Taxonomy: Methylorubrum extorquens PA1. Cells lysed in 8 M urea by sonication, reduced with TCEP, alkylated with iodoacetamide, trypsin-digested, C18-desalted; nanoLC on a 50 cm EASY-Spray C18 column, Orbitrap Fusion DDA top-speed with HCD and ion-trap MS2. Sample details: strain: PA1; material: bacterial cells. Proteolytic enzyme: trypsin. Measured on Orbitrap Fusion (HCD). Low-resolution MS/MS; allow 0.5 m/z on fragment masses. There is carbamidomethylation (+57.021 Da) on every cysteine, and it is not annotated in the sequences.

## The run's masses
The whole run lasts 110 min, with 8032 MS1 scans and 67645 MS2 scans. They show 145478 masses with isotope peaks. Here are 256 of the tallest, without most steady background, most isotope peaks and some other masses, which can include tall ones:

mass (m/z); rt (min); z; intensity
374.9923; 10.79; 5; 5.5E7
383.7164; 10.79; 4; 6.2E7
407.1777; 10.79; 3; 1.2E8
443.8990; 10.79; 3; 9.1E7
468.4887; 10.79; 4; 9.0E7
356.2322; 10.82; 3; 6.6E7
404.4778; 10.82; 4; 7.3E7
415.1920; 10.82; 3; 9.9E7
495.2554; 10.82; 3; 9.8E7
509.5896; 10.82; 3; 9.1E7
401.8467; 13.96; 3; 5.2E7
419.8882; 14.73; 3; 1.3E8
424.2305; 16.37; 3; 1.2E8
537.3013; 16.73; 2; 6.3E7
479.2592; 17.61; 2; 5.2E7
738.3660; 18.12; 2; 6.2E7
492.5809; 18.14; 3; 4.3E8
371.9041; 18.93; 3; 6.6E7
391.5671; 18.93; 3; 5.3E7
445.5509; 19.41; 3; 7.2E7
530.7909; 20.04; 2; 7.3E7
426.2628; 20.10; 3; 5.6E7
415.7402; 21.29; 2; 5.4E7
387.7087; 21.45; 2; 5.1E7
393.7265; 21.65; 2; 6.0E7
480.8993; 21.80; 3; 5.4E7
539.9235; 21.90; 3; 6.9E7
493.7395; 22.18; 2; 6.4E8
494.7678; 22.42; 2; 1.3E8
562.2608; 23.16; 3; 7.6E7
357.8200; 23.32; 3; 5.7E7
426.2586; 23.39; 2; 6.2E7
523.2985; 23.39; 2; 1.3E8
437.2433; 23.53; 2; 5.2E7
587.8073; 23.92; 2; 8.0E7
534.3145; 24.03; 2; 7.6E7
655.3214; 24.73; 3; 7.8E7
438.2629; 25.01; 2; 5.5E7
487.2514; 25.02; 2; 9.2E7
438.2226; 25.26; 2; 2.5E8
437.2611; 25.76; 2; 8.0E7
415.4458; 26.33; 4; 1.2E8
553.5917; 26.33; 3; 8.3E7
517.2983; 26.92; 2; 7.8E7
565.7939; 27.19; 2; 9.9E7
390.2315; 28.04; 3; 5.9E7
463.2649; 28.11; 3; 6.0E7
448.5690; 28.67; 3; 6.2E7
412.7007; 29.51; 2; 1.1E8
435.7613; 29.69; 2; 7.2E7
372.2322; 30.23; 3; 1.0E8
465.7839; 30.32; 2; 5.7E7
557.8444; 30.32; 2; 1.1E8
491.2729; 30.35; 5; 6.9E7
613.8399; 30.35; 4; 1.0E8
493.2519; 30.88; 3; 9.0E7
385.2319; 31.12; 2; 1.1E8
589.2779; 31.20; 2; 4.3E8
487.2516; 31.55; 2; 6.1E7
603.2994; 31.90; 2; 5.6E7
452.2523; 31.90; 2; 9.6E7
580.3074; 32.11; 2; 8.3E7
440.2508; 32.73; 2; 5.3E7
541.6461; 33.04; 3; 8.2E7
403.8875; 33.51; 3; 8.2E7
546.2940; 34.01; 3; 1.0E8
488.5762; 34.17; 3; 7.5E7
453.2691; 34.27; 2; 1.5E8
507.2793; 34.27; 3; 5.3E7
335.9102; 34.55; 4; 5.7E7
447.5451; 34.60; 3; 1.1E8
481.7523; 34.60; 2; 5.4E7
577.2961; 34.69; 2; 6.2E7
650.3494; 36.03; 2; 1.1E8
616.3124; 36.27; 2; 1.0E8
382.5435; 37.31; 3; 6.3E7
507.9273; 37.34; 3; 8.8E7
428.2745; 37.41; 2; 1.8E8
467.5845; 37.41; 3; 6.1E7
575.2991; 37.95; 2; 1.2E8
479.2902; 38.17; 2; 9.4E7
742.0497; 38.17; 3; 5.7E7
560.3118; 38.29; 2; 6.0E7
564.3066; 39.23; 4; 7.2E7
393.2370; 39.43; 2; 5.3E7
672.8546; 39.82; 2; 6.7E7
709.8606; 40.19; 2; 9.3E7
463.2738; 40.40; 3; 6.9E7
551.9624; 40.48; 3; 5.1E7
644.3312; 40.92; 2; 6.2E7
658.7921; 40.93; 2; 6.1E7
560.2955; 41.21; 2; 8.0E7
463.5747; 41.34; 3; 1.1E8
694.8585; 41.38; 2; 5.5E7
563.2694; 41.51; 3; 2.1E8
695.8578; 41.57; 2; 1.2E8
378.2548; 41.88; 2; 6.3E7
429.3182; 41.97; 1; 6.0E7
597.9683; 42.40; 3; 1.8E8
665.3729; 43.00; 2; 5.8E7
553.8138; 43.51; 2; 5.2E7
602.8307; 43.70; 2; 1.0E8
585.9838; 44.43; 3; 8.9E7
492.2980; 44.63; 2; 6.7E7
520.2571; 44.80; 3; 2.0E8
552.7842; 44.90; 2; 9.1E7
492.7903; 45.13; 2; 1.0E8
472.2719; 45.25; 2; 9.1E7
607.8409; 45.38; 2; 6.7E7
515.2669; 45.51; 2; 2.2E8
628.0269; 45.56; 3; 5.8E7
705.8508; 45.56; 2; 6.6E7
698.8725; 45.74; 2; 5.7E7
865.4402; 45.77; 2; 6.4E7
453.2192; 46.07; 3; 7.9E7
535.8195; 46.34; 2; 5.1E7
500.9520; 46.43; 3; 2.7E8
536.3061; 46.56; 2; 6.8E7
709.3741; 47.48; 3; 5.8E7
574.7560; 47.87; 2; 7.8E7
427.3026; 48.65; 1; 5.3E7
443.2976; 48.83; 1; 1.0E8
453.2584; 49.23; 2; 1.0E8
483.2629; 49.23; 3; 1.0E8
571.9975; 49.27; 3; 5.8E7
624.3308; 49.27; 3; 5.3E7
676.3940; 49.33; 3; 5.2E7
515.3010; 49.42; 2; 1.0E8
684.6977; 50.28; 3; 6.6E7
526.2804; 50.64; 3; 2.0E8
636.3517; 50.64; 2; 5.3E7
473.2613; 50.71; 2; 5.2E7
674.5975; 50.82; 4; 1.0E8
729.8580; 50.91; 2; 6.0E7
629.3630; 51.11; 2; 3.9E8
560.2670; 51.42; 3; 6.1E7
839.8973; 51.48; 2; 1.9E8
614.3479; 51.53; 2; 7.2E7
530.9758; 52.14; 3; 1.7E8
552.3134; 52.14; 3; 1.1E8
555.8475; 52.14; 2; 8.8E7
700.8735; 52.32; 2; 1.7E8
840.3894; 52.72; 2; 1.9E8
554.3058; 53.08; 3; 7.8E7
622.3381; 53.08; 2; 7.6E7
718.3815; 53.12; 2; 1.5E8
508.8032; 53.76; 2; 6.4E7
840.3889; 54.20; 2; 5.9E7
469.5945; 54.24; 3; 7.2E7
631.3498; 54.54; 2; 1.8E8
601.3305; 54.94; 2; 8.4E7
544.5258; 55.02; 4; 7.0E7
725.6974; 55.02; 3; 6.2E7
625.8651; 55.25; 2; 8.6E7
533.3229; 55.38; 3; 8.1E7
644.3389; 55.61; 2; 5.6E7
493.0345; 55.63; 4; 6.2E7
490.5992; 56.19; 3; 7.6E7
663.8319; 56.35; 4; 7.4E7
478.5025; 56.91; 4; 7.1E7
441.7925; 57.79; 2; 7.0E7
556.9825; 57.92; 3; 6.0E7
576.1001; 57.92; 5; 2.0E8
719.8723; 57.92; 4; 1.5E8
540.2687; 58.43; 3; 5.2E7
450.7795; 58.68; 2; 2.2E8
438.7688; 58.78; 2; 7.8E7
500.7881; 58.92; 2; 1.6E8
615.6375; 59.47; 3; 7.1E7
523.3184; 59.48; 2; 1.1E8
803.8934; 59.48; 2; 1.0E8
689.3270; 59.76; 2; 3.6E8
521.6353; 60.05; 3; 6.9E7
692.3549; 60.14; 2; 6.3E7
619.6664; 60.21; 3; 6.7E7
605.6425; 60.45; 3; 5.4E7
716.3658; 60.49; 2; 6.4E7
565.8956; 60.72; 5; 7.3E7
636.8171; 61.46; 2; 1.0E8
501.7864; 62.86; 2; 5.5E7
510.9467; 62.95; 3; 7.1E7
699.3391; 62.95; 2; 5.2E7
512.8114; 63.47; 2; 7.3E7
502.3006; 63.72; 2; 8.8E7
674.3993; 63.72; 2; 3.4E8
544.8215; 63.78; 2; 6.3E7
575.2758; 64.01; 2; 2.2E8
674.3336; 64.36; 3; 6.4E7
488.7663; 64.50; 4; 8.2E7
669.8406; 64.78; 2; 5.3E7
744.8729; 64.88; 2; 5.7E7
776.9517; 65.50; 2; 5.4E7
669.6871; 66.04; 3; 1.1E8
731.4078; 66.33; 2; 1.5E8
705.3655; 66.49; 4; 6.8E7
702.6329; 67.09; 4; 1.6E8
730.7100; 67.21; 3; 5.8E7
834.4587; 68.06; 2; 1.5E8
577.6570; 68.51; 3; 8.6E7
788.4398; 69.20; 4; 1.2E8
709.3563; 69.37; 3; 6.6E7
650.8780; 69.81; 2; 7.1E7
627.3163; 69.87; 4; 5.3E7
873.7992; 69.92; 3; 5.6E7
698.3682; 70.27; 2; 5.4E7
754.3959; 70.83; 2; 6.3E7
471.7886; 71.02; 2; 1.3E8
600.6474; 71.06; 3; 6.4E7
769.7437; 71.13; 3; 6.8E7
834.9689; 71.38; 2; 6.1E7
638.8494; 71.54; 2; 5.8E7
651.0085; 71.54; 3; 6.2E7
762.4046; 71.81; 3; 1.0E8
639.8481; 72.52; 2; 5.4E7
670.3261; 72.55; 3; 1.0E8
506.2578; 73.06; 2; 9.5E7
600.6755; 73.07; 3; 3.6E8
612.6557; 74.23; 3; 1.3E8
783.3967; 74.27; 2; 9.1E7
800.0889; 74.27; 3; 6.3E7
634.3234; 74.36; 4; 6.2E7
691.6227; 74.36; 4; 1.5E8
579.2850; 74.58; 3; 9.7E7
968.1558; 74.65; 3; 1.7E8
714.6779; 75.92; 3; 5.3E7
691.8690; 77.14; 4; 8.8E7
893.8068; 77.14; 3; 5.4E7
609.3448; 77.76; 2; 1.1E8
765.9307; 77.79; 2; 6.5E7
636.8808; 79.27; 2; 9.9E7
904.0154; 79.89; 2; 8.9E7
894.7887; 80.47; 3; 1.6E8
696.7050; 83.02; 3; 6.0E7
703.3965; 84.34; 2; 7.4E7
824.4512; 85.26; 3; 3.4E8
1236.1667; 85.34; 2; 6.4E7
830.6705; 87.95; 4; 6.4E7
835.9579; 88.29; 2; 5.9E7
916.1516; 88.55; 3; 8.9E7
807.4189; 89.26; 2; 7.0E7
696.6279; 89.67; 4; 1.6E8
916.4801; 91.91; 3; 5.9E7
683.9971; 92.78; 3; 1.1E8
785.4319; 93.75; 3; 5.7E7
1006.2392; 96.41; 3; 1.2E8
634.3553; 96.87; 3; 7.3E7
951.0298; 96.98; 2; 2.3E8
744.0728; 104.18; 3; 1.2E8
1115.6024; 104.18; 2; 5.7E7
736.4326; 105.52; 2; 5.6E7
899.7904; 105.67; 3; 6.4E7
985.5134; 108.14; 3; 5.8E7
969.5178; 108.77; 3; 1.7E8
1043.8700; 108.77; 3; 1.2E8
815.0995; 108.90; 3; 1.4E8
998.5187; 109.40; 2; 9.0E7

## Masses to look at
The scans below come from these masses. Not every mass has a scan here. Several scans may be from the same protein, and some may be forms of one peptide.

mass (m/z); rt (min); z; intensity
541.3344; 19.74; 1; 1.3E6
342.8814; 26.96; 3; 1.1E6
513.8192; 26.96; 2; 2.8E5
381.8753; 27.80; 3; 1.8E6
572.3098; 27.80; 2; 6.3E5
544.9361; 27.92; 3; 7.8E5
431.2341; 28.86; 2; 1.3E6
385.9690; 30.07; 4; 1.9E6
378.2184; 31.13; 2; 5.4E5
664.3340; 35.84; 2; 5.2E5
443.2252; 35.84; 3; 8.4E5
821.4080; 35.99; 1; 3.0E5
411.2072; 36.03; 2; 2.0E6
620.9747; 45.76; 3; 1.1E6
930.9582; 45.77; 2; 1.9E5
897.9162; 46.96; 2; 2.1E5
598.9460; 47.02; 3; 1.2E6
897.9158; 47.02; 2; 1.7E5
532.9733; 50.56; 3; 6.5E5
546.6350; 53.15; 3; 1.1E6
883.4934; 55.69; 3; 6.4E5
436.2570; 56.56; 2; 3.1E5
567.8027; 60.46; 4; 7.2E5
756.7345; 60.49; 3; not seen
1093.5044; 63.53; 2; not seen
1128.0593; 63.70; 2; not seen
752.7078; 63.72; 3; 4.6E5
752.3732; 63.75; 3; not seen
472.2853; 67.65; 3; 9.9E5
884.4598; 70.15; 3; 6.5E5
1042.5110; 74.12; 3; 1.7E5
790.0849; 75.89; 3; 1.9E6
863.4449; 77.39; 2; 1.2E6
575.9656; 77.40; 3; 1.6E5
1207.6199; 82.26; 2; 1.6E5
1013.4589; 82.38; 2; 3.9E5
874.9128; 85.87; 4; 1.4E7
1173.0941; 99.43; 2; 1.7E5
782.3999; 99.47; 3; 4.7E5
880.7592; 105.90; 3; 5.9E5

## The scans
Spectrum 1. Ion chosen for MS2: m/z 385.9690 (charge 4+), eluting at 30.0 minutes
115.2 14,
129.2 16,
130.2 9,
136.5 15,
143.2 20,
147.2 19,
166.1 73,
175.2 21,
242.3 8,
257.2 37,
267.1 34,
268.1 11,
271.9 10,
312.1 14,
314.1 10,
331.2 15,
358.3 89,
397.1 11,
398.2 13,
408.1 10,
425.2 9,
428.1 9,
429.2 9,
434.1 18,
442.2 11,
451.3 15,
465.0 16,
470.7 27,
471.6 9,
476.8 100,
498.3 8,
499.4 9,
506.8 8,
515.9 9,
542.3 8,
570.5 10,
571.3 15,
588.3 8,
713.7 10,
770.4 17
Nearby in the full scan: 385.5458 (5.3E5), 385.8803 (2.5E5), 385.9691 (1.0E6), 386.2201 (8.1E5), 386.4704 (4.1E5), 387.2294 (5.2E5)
Sequence: IQRLEADGVIDRR
Posterior probability: 99%
Peaks accounted for: [(166.1, "y2++"), (175.2, "y1+"), (242.3, "b2+"), (314.1, "y2-NH3+"), (331.2, "y2+"), (358.3, "y6++"), (398.2, "b3+"), (442.2, "b8++ or y8-H2O++"), (451.3, "y8++"), (476.8, "y12+++"), (515.9, "y9++"), (542.3, "y4-NH3+")]

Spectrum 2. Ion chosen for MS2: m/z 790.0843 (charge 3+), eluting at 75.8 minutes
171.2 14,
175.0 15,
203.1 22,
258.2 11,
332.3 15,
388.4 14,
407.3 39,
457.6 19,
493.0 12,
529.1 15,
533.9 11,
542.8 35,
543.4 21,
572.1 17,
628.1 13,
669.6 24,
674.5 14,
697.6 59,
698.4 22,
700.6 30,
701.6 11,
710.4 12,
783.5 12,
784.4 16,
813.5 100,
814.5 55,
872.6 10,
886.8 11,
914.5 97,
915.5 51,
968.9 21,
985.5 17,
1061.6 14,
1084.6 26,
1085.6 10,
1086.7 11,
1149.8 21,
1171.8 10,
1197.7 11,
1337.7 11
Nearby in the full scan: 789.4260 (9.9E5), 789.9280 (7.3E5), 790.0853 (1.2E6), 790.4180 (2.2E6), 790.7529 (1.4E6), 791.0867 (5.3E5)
Sequence: MVAITHMSNVLGTVTPAEEIVR
Posterior probability: 90%
Peaks accounted for: [(175.0, "y1+"), (203.1, "a2+"), (407.3, "y7++"), (542.8, "b10++"), (628.1, "b12++"), (669.6, "b13-H2O++"), (698.4, "y6-H2O+"), (784.4, "b7+"), (813.5, "y7+"), (814.5, "y7+ isotope"), (914.5, "y8+"), (915.5, "y8+ isotope"), (985.5, "b9+"), (1084.6, "b10+"), (1085.6, "b10+ isotope"), (1171.8, "y11+"), (1197.7, "b11+"), (1337.7, "b13-H2O+")]

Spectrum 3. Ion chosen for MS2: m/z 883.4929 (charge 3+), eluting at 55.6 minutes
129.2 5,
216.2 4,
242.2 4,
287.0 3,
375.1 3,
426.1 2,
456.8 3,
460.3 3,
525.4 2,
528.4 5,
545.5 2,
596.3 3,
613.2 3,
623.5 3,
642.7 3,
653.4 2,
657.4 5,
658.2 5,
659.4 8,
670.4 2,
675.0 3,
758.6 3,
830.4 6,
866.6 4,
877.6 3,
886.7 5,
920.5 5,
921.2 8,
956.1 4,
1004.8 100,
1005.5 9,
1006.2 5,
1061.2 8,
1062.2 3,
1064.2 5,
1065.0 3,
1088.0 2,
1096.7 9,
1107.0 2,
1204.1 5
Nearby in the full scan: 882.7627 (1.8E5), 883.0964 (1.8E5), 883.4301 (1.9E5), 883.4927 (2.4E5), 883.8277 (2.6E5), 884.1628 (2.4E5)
Sequence: IQSQALPAPGPALSPRPGAVSAAPAAPR
Posterior probability: 90%
Peaks accounted for: [(242.2, "b2+"), (653.4, "y7+"), (657.4, "b14-H2O++"), (659.4, "y14++"), (920.5, "y20++"), (956.1, "y21++"), (1004.8, "y22++"), (1096.7, "y24++"), (1204.1, "y26++")]

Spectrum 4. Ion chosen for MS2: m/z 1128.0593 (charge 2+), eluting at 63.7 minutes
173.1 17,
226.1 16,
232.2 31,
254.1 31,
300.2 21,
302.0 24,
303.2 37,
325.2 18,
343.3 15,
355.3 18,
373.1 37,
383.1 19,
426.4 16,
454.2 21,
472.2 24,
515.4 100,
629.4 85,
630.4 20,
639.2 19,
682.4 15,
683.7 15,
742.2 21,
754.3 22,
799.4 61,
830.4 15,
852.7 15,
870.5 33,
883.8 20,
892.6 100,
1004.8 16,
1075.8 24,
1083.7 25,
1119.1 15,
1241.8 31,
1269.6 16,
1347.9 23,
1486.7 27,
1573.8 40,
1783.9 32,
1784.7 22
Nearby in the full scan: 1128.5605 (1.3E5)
Sequence: VATAEPISGGMASNVAGLNPDAGR
Posterior probability: 99%
Peaks accounted for: [(232.2, "y2+"), (254.1, "b3-H2O+"), (303.2, "y3+"), (325.2, "b4-H2O+"), (343.3, "b4+"), (454.2, "b5-H2O+"), (472.2, "b5+"), (515.4, "y5+"), (629.4, "y6+"), (630.4, "y6+ isotope"), (682.4, "b7+"), (799.4, "y8+"), (870.5, "y9+"), (892.6, "y19++"), (1083.7, "y11+"), (1119.1, "precursor-H2O++"), (1241.8, "y13+"), (1269.6, "b14-NH3+"), (1486.7, "y16+"), (1573.8, "y17+"), (1783.9, "y19+"), (1784.7, "y19+ isotope")]

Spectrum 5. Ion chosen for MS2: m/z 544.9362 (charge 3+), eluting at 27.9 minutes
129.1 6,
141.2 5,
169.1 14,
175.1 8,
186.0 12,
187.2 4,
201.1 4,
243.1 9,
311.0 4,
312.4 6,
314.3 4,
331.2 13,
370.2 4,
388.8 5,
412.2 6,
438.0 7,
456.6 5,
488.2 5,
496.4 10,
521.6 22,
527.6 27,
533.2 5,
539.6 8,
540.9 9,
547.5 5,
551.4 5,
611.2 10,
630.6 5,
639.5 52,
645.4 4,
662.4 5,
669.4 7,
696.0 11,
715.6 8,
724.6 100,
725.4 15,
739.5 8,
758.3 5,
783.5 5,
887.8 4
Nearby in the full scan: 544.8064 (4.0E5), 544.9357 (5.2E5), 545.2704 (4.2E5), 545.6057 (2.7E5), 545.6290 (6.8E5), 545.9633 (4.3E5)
Sequence: GQGLGTQTLDDESRR
Posterior probability: 99%
Peaks accounted for: [(169.1, "b2-NH3+"), (175.1, "y1+"), (186.0, "b2+"), (243.1, "b3+"), (331.2, "y2+"), (496.4, "y8++"), (551.4, "y9-H2O++"), (611.2, "y10++"), (639.5, "y11++"), (662.4, "y5+"), (696.0, "y12++"), (724.6, "y13++")]

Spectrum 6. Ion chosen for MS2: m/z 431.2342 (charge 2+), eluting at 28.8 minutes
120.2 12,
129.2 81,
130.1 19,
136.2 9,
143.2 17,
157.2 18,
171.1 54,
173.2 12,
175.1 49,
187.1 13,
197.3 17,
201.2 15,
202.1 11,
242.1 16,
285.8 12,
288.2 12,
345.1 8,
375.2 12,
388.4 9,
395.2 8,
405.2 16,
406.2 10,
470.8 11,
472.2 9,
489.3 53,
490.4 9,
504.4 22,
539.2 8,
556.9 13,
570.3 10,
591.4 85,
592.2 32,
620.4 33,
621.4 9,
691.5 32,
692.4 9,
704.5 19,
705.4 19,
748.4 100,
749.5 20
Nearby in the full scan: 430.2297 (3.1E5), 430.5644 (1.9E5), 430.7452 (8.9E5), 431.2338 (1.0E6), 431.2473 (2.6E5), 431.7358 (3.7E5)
Sequence: LGAMNSIR
Posterior probability: 99%
Peaks accounted for: [(143.2, "a2+"), (157.2, "y1-H2O+"), (171.1, "b2+"), (175.1, "y1+"), (242.1, "b3+"), (288.2, "y2+"), (375.2, "y3+"), (489.3, "y4+"), (490.4, "y4+ isotope"), (620.4, "y5+"), (621.4, "y5+ isotope"), (691.5, "y6+"), (692.4, "y6+ isotope"), (748.4, "y7+"), (749.5, "y7+ isotope")]

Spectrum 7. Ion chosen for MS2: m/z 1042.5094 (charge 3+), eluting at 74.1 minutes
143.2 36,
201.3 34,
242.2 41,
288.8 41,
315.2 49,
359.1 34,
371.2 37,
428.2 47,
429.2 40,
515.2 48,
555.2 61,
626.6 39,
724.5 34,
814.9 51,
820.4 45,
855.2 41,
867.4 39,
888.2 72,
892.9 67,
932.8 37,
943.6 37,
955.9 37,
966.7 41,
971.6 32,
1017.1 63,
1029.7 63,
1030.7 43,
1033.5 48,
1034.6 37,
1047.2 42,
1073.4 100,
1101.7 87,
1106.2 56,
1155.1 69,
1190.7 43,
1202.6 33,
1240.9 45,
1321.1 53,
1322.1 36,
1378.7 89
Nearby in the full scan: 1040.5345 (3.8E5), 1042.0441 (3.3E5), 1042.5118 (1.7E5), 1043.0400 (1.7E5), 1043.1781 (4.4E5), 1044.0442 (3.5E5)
Sequence: AAVEDCTAYLQEREQFGQPIGQFQALR
Posterior probability: 90%
Peaks accounted for: [(143.2, "b2+"), (242.2, "b3+"), (359.1, "y3+"), (371.2, "b4+"), (888.2, "y15++"), (1029.7, "y9+"), (1030.7, "y9+ isotope"), (1073.4, "y18++"), (1155.1, "y19++"), (1240.9, "y21++"), (1321.1, "y22++"), (1378.7, "y23++")]

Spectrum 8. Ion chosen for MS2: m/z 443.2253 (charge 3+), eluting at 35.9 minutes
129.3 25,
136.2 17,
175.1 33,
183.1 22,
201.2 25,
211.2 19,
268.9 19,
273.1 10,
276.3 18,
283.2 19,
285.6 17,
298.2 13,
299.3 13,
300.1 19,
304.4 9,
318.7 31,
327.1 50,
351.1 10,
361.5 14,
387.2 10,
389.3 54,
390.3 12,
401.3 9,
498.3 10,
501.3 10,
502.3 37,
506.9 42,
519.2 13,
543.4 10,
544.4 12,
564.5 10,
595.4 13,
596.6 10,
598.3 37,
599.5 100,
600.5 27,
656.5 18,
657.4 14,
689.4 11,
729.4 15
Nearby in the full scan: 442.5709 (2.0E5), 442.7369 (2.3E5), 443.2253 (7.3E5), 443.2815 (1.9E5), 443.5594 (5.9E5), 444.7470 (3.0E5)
Sequence: AGTHCAMPLLTR
Posterior probability: 99%
Peaks accounted for: [(175.1, "y1+"), (276.3, "y2+"), (389.3, "y3+"), (390.3, "y3+ isotope"), (401.3, "y7++"), (502.3, "y4+"), (598.3, "b6+"), (599.5, "y5+"), (729.4, "b7+")]

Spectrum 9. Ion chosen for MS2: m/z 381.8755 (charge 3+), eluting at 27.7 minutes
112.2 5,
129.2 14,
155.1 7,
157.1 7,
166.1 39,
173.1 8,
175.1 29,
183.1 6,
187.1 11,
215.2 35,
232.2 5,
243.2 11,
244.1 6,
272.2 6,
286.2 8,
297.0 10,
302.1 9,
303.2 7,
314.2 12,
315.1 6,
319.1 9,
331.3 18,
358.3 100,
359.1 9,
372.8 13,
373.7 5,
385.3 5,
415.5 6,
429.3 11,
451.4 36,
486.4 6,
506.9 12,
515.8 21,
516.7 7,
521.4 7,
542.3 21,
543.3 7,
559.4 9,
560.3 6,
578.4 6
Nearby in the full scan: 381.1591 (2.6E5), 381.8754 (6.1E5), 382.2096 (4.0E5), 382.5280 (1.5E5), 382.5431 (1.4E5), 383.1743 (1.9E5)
Relative to scan 1, the neutral mass is about 397.24 Da lighter. The peaks in common include scan 1's y1+, y2+, y2++, y6++, y8++ and y9++.
Sequence: LEADGVIDRR
Posterior probability: 99%
Peaks accounted for: [(166.1, "y2++"), (175.1, "y1+"), (215.2, "a2+"), (243.2, "b2+"), (286.2, "a3+"), (314.2, "b3+"), (331.3, "y2+"), (358.3, "y6++"), (429.3, "b4+"), (451.4, "y8++"), (486.4, "b5+"), (506.9, "y9-H2O++"), (515.8, "y9++"), (542.3, "y4-NH3+"), (543.3, "y4-NH3+ isotope"), (559.4, "y4+")]

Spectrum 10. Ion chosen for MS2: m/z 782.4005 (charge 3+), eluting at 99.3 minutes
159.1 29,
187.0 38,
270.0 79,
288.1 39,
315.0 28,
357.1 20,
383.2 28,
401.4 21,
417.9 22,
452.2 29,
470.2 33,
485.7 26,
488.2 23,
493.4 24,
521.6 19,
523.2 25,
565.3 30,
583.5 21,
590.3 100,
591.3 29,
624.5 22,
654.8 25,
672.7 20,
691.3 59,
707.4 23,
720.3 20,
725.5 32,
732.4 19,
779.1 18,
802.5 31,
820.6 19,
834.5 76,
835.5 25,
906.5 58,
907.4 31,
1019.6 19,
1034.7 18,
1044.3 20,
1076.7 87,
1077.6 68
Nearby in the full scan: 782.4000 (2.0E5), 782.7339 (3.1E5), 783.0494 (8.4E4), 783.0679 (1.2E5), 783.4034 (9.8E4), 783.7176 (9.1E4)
Sequence: DATLSIAAIGEQVGLSQTPCWK
Posterior probability: 99%
Peaks accounted for: [(159.1, "immonium W"), (187.0, "b2+"), (270.0, "b3-H2O+"), (288.1, "b3+"), (383.2, "b4-H2O+"), (470.2, "b5-H2O+"), (488.2, "b5+"), (590.3, "y4+"), (591.3, "y4+ isotope"), (654.8, "b14-H2O++"), (691.3, "y5+"), (720.3, "b15++"), (725.5, "b8-H2O+"), (906.5, "y7+"), (907.4, "y7+ isotope"), (1019.6, "y8+"), (1076.7, "y9+"), (1077.6, "y9+ isotope")]

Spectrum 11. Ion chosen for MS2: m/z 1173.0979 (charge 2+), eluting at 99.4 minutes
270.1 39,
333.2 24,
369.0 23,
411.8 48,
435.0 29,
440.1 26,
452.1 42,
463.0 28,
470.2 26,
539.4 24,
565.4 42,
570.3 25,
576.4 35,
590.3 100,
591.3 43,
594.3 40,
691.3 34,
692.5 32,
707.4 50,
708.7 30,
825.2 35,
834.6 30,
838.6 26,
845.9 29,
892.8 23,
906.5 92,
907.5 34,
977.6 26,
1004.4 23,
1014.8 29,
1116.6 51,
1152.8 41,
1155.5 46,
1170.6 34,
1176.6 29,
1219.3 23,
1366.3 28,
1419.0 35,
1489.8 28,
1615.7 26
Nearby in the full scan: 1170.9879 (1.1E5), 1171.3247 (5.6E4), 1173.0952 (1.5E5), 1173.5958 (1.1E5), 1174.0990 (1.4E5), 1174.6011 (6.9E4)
Same neutral mass as scan 10, at another charge and at about the same time. The peaks in common include scan 10's y4+, y5+ and y7+.
Sequence: DATLSIAAIGEQVGLSQTPCWK
Posterior probability: 90%
Peaks accounted for: [(270.1, "b3-H2O+"), (333.2, "y2+"), (470.2, "b5-H2O+"), (590.3, "y4+"), (591.3, "y4+ isotope"), (691.3, "y5+"), (838.6, "b9-H2O+"), (906.5, "y7+"), (907.5, "y7+ isotope"), (1170.6, "b12+"), (1489.8, "y13+")]

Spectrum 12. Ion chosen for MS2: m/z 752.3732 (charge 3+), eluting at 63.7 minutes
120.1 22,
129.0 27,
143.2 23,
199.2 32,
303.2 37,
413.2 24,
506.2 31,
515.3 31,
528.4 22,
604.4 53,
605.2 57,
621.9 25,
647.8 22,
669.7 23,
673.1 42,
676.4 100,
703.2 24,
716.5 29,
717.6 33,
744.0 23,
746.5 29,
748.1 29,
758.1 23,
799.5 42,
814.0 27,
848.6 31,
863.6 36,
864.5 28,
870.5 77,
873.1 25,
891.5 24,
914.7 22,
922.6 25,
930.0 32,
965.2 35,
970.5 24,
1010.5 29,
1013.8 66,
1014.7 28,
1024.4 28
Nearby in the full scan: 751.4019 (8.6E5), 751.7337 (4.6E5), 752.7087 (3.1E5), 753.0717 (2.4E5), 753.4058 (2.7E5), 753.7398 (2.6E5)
Same neutral mass as scan 4, at another charge and at about the same time. Recurring here: scan 4's y3+, y5+, y8+ and y9+.
Sequence: VATAEPISGGMASNVAGLNPDAGR
Posterior probability: 90%
Peaks accounted for: [(143.2, "a2+"), (303.2, "y3+"), (515.3, "y5+"), (744.0, "y16++"), (746.5, "precursor-H2O+++"), (799.5, "y8+"), (814.0, "b18++"), (870.5, "y9+")]

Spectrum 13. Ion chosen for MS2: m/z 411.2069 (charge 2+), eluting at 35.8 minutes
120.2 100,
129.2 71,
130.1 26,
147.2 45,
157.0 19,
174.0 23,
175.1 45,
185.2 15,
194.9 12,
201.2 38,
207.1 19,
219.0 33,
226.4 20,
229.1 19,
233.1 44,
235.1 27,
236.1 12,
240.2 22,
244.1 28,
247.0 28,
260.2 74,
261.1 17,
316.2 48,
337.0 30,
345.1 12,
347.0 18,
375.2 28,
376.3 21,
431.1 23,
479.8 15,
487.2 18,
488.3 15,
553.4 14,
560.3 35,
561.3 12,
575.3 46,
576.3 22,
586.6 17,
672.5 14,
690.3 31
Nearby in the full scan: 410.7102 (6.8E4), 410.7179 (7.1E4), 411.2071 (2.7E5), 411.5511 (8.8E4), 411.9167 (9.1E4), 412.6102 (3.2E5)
Sequence: MDSIDLK
Posterior probability: 99%
Peaks accounted for: [(129.2, "y1-H2O+"), (147.2, "y1+"), (219.0, "a2+"), (229.1, "b2-H2O+"), (247.0, "b2+"), (260.2, "y2+"), (316.2, "b3-H2O+"), (375.2, "y3+"), (488.3, "y4+"), (575.3, "y5+"), (576.3, "y5+ isotope"), (690.3, "y6+")]

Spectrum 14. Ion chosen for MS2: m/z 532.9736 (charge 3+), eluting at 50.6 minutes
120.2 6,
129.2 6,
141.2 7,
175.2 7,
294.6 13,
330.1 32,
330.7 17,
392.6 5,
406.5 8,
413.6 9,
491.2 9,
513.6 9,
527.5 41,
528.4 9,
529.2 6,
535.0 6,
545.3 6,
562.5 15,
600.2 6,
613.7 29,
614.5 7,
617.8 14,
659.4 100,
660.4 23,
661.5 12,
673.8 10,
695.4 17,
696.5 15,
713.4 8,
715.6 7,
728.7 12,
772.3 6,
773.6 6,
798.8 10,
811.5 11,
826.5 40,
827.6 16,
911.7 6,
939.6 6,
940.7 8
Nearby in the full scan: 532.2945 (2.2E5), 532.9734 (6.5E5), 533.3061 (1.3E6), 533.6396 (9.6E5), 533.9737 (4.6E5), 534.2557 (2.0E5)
Sequence: ALFGRAPKPDAAARR
Posterior probability: 99%
Peaks accounted for: [(120.2, "immonium F"), (175.2, "y1+"), (330.1, "y6++"), (491.2, "y9++"), (545.3, "b5+"), (659.4, "y6+"), (660.4, "y6+ isotope"), (695.4, "b7-H2O+"), (713.4, "b7+")]

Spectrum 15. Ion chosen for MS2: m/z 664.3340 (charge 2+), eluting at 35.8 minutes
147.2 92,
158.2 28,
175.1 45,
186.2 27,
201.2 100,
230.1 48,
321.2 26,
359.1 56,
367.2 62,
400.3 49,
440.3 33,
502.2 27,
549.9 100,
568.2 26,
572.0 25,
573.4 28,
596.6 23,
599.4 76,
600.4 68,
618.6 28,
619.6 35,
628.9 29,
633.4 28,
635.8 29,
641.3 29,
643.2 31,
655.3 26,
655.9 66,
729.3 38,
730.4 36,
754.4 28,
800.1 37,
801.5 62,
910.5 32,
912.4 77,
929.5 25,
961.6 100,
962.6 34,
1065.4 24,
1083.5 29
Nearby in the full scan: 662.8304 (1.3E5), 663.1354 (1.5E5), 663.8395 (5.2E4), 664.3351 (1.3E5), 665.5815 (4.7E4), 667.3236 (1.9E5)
Same neutral mass as scan 8, at another charge and at about the same time. Recurring here: scan 8's b7+, y1+, y4+ and y5+.
Sequence: AGTHCAMPLLTR
Posterior probability: 99%
Peaks accounted for: [(158.2, "y1-NH3+"), (175.1, "y1+"), (230.1, "b3+"), (367.2, "b4+"), (502.2, "y4+"), (549.9, "y9++"), (599.4, "y5+"), (628.9, "y11++"), (655.3, "precursor-H2O++"), (729.3, "b7+"), (730.4, "y6+"), (801.5, "y7+"), (961.6, "y8+"), (962.6, "y8+ isotope")]

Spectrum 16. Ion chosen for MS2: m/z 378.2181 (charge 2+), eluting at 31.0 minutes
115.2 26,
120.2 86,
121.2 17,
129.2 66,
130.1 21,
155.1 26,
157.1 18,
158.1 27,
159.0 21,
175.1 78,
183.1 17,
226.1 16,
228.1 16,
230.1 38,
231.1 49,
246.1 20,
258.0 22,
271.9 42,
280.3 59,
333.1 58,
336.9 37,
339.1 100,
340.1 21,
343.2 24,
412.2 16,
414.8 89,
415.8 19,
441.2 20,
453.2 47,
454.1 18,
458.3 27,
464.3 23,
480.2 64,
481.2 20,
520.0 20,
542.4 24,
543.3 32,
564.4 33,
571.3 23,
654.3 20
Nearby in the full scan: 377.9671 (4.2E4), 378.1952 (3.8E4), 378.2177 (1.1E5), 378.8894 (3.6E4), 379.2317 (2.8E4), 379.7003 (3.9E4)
Sequence: not identified

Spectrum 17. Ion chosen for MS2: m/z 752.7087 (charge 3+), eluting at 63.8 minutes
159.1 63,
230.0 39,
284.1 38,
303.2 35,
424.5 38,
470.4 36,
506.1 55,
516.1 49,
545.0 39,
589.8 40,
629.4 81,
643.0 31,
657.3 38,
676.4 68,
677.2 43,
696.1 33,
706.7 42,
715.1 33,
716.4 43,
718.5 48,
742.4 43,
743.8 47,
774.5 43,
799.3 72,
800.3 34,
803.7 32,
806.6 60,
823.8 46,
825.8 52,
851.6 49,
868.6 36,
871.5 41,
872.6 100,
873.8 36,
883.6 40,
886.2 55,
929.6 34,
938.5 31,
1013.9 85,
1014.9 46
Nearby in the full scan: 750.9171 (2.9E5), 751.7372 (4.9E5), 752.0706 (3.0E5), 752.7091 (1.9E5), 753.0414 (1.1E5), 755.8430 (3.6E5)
Sequence: VATAEPISGGMASNVAGLNPDAGR as its M+1 isotope
Posterior probability: 85%
Not ruled out: something else, 15%
Peaks accounted for: [(303.2, "y3+"), (629.4, "y6+"), (742.4, "y7+"), (743.8, "y16++"), (799.3, "y8+"), (800.3, "y8+ isotope"), (883.6, "b10+")]

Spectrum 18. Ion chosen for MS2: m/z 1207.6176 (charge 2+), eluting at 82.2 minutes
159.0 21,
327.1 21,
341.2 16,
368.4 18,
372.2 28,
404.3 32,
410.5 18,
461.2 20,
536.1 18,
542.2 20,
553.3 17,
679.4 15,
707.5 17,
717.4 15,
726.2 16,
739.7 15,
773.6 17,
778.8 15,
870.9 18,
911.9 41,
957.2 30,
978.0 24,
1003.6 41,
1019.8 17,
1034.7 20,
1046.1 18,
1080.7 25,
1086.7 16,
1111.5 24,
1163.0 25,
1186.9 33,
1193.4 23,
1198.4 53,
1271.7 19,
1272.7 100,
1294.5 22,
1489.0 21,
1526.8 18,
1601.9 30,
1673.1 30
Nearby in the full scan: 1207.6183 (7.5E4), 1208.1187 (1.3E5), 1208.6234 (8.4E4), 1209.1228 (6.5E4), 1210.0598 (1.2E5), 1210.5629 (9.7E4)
Sequence: GQWIGSIALSEPTAGSDLAGVQTR
Posterior probability: 90%
Peaks accounted for: [(159.0, "immonium W"), (372.2, "b3+"), (404.3, "y3+"), (1003.6, "y10+"), (1198.4, "precursor-H2O++"), (1272.7, "y13+"), (1601.9, "y16+")]

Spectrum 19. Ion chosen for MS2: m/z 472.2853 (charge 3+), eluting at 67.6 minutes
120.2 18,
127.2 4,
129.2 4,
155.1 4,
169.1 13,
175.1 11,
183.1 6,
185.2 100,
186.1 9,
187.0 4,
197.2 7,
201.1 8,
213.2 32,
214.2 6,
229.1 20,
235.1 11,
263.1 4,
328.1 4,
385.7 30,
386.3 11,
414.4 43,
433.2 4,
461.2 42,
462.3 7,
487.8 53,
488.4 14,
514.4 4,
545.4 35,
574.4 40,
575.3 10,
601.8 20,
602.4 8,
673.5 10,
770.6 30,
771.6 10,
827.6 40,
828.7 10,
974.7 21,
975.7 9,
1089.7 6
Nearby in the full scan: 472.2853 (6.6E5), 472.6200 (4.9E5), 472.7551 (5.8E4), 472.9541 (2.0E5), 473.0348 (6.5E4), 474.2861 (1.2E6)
Sequence: LVIDFGPVIGTKR
Posterior probability: 99%
Peaks accounted for: [(120.2, "immonium F"), (175.1, "y1+"), (185.2, "a2+"), (213.2, "b2+"), (385.7, "y7++"), (414.4, "y8++"), (461.2, "y4+"), (462.3, "y4+ isotope"), (487.8, "y9++"), (545.4, "y10++"), (574.4, "y5+"), (575.3, "y5+ isotope"), (601.8, "y11++"), (673.5, "y6+"), (770.6, "y7+"), (771.6, "y7+ isotope"), (827.6, "y8+"), (828.7, "y8+ isotope"), (974.7, "y9+"), (975.7, "y9+ isotope"), (1089.7, "y10+")]

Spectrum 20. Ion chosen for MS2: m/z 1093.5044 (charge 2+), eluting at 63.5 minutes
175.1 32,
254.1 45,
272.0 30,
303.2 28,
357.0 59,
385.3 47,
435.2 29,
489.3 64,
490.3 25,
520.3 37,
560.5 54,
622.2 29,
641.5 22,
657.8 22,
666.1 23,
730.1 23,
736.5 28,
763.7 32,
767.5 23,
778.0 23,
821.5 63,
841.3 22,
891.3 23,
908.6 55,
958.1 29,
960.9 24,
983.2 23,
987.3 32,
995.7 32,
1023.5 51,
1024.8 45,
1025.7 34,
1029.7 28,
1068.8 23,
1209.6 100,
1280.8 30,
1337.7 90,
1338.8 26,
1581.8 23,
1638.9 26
Sequence: LTGLYGDEGADADSGGFASVQR
Posterior probability: 99%
Peaks accounted for: [(175.1, "y1+"), (254.1, "b3-H2O+"), (303.2, "y2+"), (385.3, "b4+"), (489.3, "y4+"), (490.3, "y4+ isotope"), (520.3, "a5+"), (560.5, "y5+"), (821.5, "y8+"), (908.6, "y9+"), (958.1, "y19++"), (1023.5, "y10+"), (1209.6, "y12+"), (1280.8, "y13+"), (1337.7, "y14+"), (1338.8, "y14+ isotope"), (1581.8, "y16+"), (1638.9, "y17+")]

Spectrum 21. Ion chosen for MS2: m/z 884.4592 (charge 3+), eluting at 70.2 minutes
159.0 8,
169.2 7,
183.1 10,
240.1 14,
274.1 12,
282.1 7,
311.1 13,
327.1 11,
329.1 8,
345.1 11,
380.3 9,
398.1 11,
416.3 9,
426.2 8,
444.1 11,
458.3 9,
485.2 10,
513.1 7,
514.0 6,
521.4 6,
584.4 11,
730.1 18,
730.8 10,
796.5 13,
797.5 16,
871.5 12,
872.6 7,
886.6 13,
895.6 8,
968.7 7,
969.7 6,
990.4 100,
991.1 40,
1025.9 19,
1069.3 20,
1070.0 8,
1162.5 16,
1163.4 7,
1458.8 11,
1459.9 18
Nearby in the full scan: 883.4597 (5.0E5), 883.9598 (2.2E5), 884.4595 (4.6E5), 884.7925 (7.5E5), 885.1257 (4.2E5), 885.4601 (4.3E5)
Sequence: VASADASAPIPAAAPQAAAESFRWPAK
Posterior probability: 90%
Peaks accounted for: [(159.0, "immonium W"), (240.1, "b3-H2O+"), (311.1, "b4-H2O+"), (329.1, "b4+"), (426.2, "b5-H2O+"), (444.1, "b5+"), (730.1, "y13++"), (730.8, "y22-H2O+++"), (990.4, "y19++"), (1025.9, "y20++"), (1069.3, "y21++"), (1162.5, "y10+"), (1163.4, "y10+ isotope"), (1458.8, "y13+")]

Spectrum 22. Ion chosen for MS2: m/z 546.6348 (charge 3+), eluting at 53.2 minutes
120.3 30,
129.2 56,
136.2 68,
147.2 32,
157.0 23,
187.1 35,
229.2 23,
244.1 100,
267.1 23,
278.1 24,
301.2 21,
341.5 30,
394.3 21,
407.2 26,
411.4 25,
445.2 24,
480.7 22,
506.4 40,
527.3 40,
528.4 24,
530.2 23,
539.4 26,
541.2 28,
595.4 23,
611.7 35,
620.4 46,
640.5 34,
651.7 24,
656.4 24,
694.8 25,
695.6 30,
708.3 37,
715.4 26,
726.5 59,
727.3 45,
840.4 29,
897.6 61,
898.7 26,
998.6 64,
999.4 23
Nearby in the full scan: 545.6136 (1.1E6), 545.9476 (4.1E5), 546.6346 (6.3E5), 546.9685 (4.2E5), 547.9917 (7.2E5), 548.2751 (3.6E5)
Sequence: GKDLIITGGYNVYPK
Posterior probability: 99%
Peaks accounted for: [(129.2, "y1-H2O+"), (136.2, "immonium Y"), (147.2, "y1+"), (244.1, "y2+"), (301.2, "b3+"), (407.2, "y3+"), (506.4, "y4+"), (527.3, "b5+"), (620.4, "y5+"), (640.5, "b6+"), (840.4, "y7+"), (897.6, "y8+"), (898.7, "y8+ isotope"), (998.6, "y9+"), (999.4, "y9+ isotope")]

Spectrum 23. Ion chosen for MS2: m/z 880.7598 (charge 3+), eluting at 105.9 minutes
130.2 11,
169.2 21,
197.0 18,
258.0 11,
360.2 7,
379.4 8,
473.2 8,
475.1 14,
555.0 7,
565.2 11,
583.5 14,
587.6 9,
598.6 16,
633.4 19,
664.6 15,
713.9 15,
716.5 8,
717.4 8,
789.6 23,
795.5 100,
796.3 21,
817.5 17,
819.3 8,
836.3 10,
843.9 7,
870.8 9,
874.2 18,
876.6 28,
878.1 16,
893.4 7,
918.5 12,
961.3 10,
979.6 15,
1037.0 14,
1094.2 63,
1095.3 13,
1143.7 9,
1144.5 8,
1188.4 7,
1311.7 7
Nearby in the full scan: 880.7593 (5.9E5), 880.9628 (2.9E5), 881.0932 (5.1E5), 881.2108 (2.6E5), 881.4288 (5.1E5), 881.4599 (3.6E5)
Sequence: WAPVDDDGNFLVEEYEKLFTPR
Posterior probability: 90%
Peaks accounted for: [(258.0, "b2+"), (633.4, "y5+"), (795.5, "y20+++"), (836.3, "y13++"), (893.4, "y14++"), (1037.0, "y17++"), (1094.2, "y18++"), (1143.7, "y19++"), (1311.7, "y10+")]

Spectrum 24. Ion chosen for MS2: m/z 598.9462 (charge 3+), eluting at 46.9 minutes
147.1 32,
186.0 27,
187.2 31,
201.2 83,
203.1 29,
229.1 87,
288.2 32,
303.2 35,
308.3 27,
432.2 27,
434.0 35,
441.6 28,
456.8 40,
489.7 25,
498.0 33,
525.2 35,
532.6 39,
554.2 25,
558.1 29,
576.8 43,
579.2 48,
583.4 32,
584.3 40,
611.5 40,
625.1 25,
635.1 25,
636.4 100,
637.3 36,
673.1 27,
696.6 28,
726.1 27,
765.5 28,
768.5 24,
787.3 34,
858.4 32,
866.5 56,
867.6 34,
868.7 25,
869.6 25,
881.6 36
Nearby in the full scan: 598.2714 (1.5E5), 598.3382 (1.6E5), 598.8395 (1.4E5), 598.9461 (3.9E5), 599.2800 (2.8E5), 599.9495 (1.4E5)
Sequence: GLHYMANAATEGFEGAR
Posterior probability: 99%
Peaks accounted for: [(303.2, "y3+"), (308.3, "b3+"), (432.2, "y4+"), (434.0, "y8++"), (579.2, "y5+"), (584.3, "b5-H2O+"), (636.4, "y6+"), (637.3, "y6+ isotope"), (765.5, "y7+"), (787.3, "b7+"), (858.4, "b8+"), (866.5, "y8+"), (867.6, "y8+ isotope")]

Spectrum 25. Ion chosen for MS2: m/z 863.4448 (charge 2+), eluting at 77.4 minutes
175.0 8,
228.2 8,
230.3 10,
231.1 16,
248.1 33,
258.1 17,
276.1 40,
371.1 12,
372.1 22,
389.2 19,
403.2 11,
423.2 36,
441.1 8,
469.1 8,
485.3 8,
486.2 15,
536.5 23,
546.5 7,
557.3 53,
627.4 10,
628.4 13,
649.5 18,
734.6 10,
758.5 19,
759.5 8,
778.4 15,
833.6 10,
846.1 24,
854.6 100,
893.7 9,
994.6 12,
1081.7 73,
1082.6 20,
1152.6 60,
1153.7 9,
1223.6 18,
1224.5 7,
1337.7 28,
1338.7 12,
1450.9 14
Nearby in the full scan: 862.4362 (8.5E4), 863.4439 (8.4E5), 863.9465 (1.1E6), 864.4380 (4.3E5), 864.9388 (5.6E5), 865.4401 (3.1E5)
Sequence: QFLNAASTDEIIFTR
Posterior probability: 99%
Peaks accounted for: [(175.0, "y1+"), (248.1, "a2+"), (258.1, "b2-H2O+ or y2-H2O+"), (276.1, "b2+ or y2+"), (371.1, "b3-H2O+"), (372.1, "b3-NH3+"), (389.2, "b3+"), (423.2, "y3+"), (485.3, "b4-H2O+"), (486.2, "b4-NH3+"), (536.5, "y4+"), (546.5, "a5+"), (557.3, "b5-NH3+"), (627.4, "b6-H2O+"), (628.4, "b6-NH3+"), (649.5, "y5+"), (778.4, "y6+"), (833.6, "b8+"), (854.6, "precursor-H2O++"), (893.7, "y7+"), (994.6, "y8+"), (1081.7, "y9+"), (1082.6, "y9+ isotope"), (1152.6, "y10+"), (1153.7, "y10+ isotope"), (1223.6, "y11+"), (1224.5, "y11+ isotope"), (1337.7, "y12+"), (1338.7, "y12+ isotope"), (1450.9, "y13+ or b13+")]

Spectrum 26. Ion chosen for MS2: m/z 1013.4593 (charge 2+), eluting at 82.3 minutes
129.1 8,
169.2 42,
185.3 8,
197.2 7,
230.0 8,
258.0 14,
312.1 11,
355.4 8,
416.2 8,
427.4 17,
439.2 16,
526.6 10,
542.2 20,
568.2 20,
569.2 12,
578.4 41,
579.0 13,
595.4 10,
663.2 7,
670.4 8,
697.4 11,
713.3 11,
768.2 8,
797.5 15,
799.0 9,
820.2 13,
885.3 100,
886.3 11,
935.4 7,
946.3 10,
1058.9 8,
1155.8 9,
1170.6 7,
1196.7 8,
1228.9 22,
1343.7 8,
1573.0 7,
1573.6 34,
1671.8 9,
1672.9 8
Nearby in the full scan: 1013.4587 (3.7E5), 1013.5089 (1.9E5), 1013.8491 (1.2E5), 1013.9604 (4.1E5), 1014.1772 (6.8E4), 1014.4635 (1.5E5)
Sequence: WAPVDDDGNFLVEEYEK
Posterior probability: 99%
Peaks accounted for: [(129.1, "y1-H2O+"), (230.0, "a2+"), (258.0, "b2+"), (355.4, "b3+"), (439.2, "y3+"), (568.2, "y4+"), (697.4, "y5+"), (799.0, "b7+"), (885.3, "y15++"), (1170.6, "y9+"), (1671.8, "y14+"), (1672.9, "y14+ isotope")]

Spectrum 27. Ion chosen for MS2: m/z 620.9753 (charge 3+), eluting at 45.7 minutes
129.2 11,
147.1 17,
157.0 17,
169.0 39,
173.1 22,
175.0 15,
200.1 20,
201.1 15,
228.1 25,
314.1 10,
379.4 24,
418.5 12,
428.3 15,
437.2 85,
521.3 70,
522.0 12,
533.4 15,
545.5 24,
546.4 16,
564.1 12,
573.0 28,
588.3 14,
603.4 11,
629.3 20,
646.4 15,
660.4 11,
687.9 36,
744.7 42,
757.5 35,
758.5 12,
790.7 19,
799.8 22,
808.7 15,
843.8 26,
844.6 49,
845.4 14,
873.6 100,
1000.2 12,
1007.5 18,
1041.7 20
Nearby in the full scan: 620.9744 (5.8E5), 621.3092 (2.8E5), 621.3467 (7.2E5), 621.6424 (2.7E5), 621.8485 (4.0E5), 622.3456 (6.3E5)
Sequence: SSAQITEHYSPDTLVGR
Posterior probability: 99%
Peaks accounted for: [(147.1, "a2+"), (175.0, "b2+ or y1+"), (228.1, "b3-H2O+"), (379.4, "y7++"), (545.5, "y5+"), (573.0, "y10++"), (588.3, "b6+"), (660.4, "y6+"), (687.9, "y12++"), (744.7, "y13++"), (757.5, "y7+"), (758.5, "y7+ isotope"), (808.7, "y14++"), (843.8, "b16++ or y15++"), (844.6, "y8+"), (845.4, "y8+ isotope"), (1007.5, "y9+")]

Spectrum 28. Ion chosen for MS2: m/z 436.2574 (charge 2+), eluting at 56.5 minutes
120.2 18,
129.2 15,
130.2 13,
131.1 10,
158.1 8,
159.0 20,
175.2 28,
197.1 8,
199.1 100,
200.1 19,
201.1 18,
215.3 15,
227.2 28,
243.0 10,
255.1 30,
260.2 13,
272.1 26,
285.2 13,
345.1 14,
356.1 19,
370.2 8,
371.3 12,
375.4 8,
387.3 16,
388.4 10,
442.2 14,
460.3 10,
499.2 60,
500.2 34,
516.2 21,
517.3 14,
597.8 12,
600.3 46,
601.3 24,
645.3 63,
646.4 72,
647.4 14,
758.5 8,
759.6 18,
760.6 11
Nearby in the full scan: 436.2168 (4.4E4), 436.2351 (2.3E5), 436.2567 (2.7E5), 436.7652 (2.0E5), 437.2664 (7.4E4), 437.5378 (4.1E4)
Sequence: ILELMPR
Posterior probability: 99%
Peaks accounted for: [(158.1, "y1-NH3+"), (175.2, "y1+"), (199.1, "a2+"), (227.2, "b2+"), (272.1, "y2+"), (356.1, "b3+"), (370.2, "y6-H2O++"), (499.2, "y4-NH3+"), (516.2, "y4+"), (600.3, "b5+"), (601.3, "b5+ isotope"), (645.3, "y5+"), (758.5, "y6+")]

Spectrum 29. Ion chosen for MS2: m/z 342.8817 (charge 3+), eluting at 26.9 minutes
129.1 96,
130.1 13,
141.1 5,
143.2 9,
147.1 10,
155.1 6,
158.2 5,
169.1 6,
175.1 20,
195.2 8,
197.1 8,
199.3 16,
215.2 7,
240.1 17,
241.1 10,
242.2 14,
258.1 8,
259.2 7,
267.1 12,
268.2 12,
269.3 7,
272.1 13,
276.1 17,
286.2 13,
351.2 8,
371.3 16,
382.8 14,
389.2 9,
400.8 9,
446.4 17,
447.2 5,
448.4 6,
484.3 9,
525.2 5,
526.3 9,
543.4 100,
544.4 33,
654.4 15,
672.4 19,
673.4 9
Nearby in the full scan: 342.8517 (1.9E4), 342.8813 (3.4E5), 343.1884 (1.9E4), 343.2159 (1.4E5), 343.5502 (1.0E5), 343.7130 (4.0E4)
Sequence: LLKEPGLTR
Posterior probability: 99%
Peaks accounted for: [(158.2, "y1-NH3+"), (175.1, "y1+"), (195.2, "y3++"), (199.3, "a2+"), (258.1, "y2-H2O+"), (272.1, "y5++"), (276.1, "y2+"), (371.3, "y3-H2O+"), (389.2, "y3+"), (400.8, "y7++"), (446.4, "y4+"), (447.2, "y4+ isotope"), (448.4, "y8-H2O++"), (484.3, "b4+"), (525.2, "y5-H2O+"), (543.4, "y5+"), (544.4, "y5+ isotope"), (672.4, "y6+"), (673.4, "y6+ isotope")]

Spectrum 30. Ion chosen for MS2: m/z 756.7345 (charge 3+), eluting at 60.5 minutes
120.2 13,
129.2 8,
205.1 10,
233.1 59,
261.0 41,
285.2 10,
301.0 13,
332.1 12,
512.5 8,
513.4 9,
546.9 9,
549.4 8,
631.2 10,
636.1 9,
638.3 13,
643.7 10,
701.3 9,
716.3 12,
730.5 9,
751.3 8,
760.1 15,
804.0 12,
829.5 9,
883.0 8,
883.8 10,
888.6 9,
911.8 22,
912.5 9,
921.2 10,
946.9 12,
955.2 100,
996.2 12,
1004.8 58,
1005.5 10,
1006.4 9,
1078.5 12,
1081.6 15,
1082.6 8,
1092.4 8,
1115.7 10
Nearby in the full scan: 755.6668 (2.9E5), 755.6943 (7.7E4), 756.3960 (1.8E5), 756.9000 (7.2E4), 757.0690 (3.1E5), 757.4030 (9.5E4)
Sequence: LFVSGSAPLLAETHREWAQR
Posterior probability: 90%
Peaks accounted for: [(120.2, "immonium F"), (233.1, "a2+"), (261.0, "b2+"), (285.2, "y2-H2O+"), (332.1, "a3+ or b7++"), (643.7, "b13++"), (804.0, "y13++"), (883.0, "y15++"), (911.8, "y16++"), (955.2, "y17++"), (1004.8, "y18++"), (1078.5, "y19++")]

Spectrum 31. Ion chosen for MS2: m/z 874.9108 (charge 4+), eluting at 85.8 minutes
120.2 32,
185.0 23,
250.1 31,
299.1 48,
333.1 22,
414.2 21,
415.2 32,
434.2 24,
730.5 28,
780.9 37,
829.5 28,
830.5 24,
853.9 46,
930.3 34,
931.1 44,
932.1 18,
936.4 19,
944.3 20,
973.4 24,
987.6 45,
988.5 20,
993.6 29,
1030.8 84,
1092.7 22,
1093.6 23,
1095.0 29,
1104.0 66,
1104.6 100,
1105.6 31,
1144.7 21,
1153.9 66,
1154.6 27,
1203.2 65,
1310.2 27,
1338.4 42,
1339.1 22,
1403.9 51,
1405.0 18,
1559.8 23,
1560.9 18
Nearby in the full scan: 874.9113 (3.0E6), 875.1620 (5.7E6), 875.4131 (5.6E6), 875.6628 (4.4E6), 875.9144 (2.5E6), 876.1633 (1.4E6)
Sequence: unassigned

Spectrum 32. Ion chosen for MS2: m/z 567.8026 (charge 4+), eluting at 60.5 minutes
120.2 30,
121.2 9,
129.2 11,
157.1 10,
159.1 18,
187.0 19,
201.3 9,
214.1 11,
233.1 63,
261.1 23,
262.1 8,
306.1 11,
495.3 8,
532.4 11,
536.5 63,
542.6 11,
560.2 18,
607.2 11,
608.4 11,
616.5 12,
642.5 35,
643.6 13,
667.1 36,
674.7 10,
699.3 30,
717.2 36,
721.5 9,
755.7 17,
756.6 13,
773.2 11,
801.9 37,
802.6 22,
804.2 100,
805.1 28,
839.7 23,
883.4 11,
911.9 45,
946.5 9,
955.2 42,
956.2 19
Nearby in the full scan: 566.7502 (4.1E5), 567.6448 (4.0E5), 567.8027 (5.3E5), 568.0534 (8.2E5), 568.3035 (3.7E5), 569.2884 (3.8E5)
Same neutral mass as scan 30, in a different charge state and at about the same time. Shared peaks include scan 30's b2+, y13++, y15++, y16++ and y17++.
Sequence: LFVSGSAPLLAETHREWAQR
Posterior probability: 99%
Peaks accounted for: [(120.2, "immonium F"), (157.1, "y1-H2O+"), (159.1, "immonium W"), (233.1, "a2+"), (261.1, "b2+"), (536.5, "y13+++"), (542.6, "y8++"), (560.2, "y4+ or y14+++"), (642.5, "y10++"), (699.3, "y11++"), (755.7, "y12++"), (804.2, "y13++"), (839.7, "y14++"), (883.4, "y15++"), (911.9, "y16++"), (955.2, "y17++")]

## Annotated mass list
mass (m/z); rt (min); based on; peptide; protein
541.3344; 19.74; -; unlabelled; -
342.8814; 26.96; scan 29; LLKEPGLTR; Malonyl-CoA synthase (A0AAX3WGX5)
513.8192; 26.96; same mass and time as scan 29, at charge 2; LLKEPGLTR; Malonyl-CoA synthase (A0AAX3WGX5)
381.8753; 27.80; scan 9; LEADGVIDRR; Transcriptional regulator (A0A1S1P245)
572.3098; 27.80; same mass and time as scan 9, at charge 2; LEADGVIDRR; Transcriptional regulator (A0A1S1P245)
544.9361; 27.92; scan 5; GQGLGTQTLDDESRR; Acyl-CoA dehydrogenase (A0A1S1P1A2)
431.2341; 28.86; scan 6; LGAMNSIR; sufS
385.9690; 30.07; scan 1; IQRLEADGVIDRR; Transcriptional regulator (A0A1S1P245)
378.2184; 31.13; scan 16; unlabelled; -
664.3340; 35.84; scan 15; AGTHCAMPLLTR; sufS
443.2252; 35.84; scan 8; AGTHCAMPLLTR; sufS
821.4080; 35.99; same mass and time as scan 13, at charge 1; MDSIDLK; Transcriptional regulator (A0A1S1P245)
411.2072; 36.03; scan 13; MDSIDLK; Transcriptional regulator (A0A1S1P245)
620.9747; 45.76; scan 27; SSAQITEHYSPDTLVGR; tRNA-binding protein (A0AAX3WM52)
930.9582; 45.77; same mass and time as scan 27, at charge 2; SSAQITEHYSPDTLVGR; tRNA-binding protein (A0AAX3WM52)
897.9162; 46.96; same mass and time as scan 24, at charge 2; GLHYMANAATEGFEGAR; sufS
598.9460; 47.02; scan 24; GLHYMANAATEGFEGAR; sufS
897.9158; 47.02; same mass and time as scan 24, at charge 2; GLHYMANAATEGFEGAR; sufS
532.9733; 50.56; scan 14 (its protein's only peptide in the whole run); ALFGRAPKPDAAARR; Nitrate reductase (A0A2N9AS51) (rests on one peptide)
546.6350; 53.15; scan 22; GKDLIITGGYNVYPK; Malonyl-CoA synthase (A0AAX3WGX5)
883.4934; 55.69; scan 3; IQSQALPAPGPALSPRPGAVSAAPAAPR; M23ase beta-sheet core domain-containing protein (A0A2N9AKW4)
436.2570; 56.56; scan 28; ILELMPR; Malonyl-CoA synthase (A0AAX3WGX5)
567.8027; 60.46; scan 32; LFVSGSAPLLAETHREWAQR; Malonyl-CoA synthase (A0AAX3WGX5)
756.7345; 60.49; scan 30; LFVSGSAPLLAETHREWAQR; Malonyl-CoA synthase (A0AAX3WGX5)
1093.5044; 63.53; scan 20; LTGLYGDEGADADSGGFASVQR; Acyl-CoA dehydrogenase (A0A1S1P1A2)
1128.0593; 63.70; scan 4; VATAEPISGGMASNVAGLNPDAGR; M23ase beta-sheet core domain-containing protein (A0A2N9AKW4)
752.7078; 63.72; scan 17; VATAEPISGGMASNVAGLNPDAGR as its M+1 isotope; M23ase beta-sheet core domain-containing protein (A0A2N9AKW4)
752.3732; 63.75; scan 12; VATAEPISGGMASNVAGLNPDAGR; M23ase beta-sheet core domain-containing protein (A0A2N9AKW4)
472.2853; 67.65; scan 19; LVIDFGPVIGTKR; tRNA-binding protein (A0AAX3WM52)
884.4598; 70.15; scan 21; VASADASAPIPAAAPQAAAESFRWPAK; M23ase beta-sheet core domain-containing protein (A0A2N9AKW4)
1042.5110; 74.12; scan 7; AAVEDCTAYLQEREQFGQPIGQFQALR; Acyl-CoA dehydrogenase (A0A1S1P1A2)
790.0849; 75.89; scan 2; MVAITHMSNVLGTVTPAEEIVR; sufS
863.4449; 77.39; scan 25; QFLNAASTDEIIFTR; sufS
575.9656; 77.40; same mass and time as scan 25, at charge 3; QFLNAASTDEIIFTR; sufS
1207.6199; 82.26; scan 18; GQWIGSIALSEPTAGSDLAGVQTR; Acyl-CoA dehydrogenase (A0A1S1P1A2)
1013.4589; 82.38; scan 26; WAPVDDDGNFLVEEYEK; sufS
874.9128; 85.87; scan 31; unlabelled; -
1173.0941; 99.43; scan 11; DATLSIAAIGEQVGLSQTPCWK; Transcriptional regulator (A0A1S1P245)
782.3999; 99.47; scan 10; DATLSIAAIGEQVGLSQTPCWK; Transcriptional regulator (A0A1S1P245)
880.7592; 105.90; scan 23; WAPVDDDGNFLVEEYEKLFTPR; sufS

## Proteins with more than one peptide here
- Scans 1, 9, 10, 11 and 13: 4 peptides of Transcriptional regulator (BK022_20520, A0A1S1P245, Methylorubrum extorquens). These scans cover residues 1-7, 15-36 and 38-50 of its 167 residues.
- Scans 2, 6, 8, 15, 23, 24, 25 and 26: 7 peptides of Cysteine desulfurase (sufS, A0A1S1NXI1, Methylorubrum extorquens). These scans cover residues 68-84, 89-103, 155-176, 179-200, 328-335 and 372-383 of its 418 residues.
- Scans 3, 4, 12, 17 and 21: 3 peptides of M23ase beta-sheet core domain-containing protein (TK0001_1208, A0A2N9AKW4, Methylorubrum extorquens). These scans cover residues 77-104, 109-132 and 313-339 of its 451 residues.
- Scans 5, 7, 18 and 20: 4 peptides of Acyl-CoA dehydrogenase (BK022_22685, A0A1S1P1A2, Methylorubrum extorquens). These scans cover residues 105-119, 128-151, 243-264 and 283-309 of its 408 residues.
- Scans 19 and 27: 2 peptides of tRNA-binding protein (KEC54_08960, A0AAX3WM52, Methylorubrum extorquens). These scans cover residues 46-75 of its 123 residues.
- Scans 22, 28, 29, 30 and 32: 4 peptides of Malonyl-CoA synthase (KEC54_04375, A0AAX3WGX5, Methylorubrum extorquens). These scans cover residues 243-249, 263-271, 279-298 and 405-419 of its 510 residues.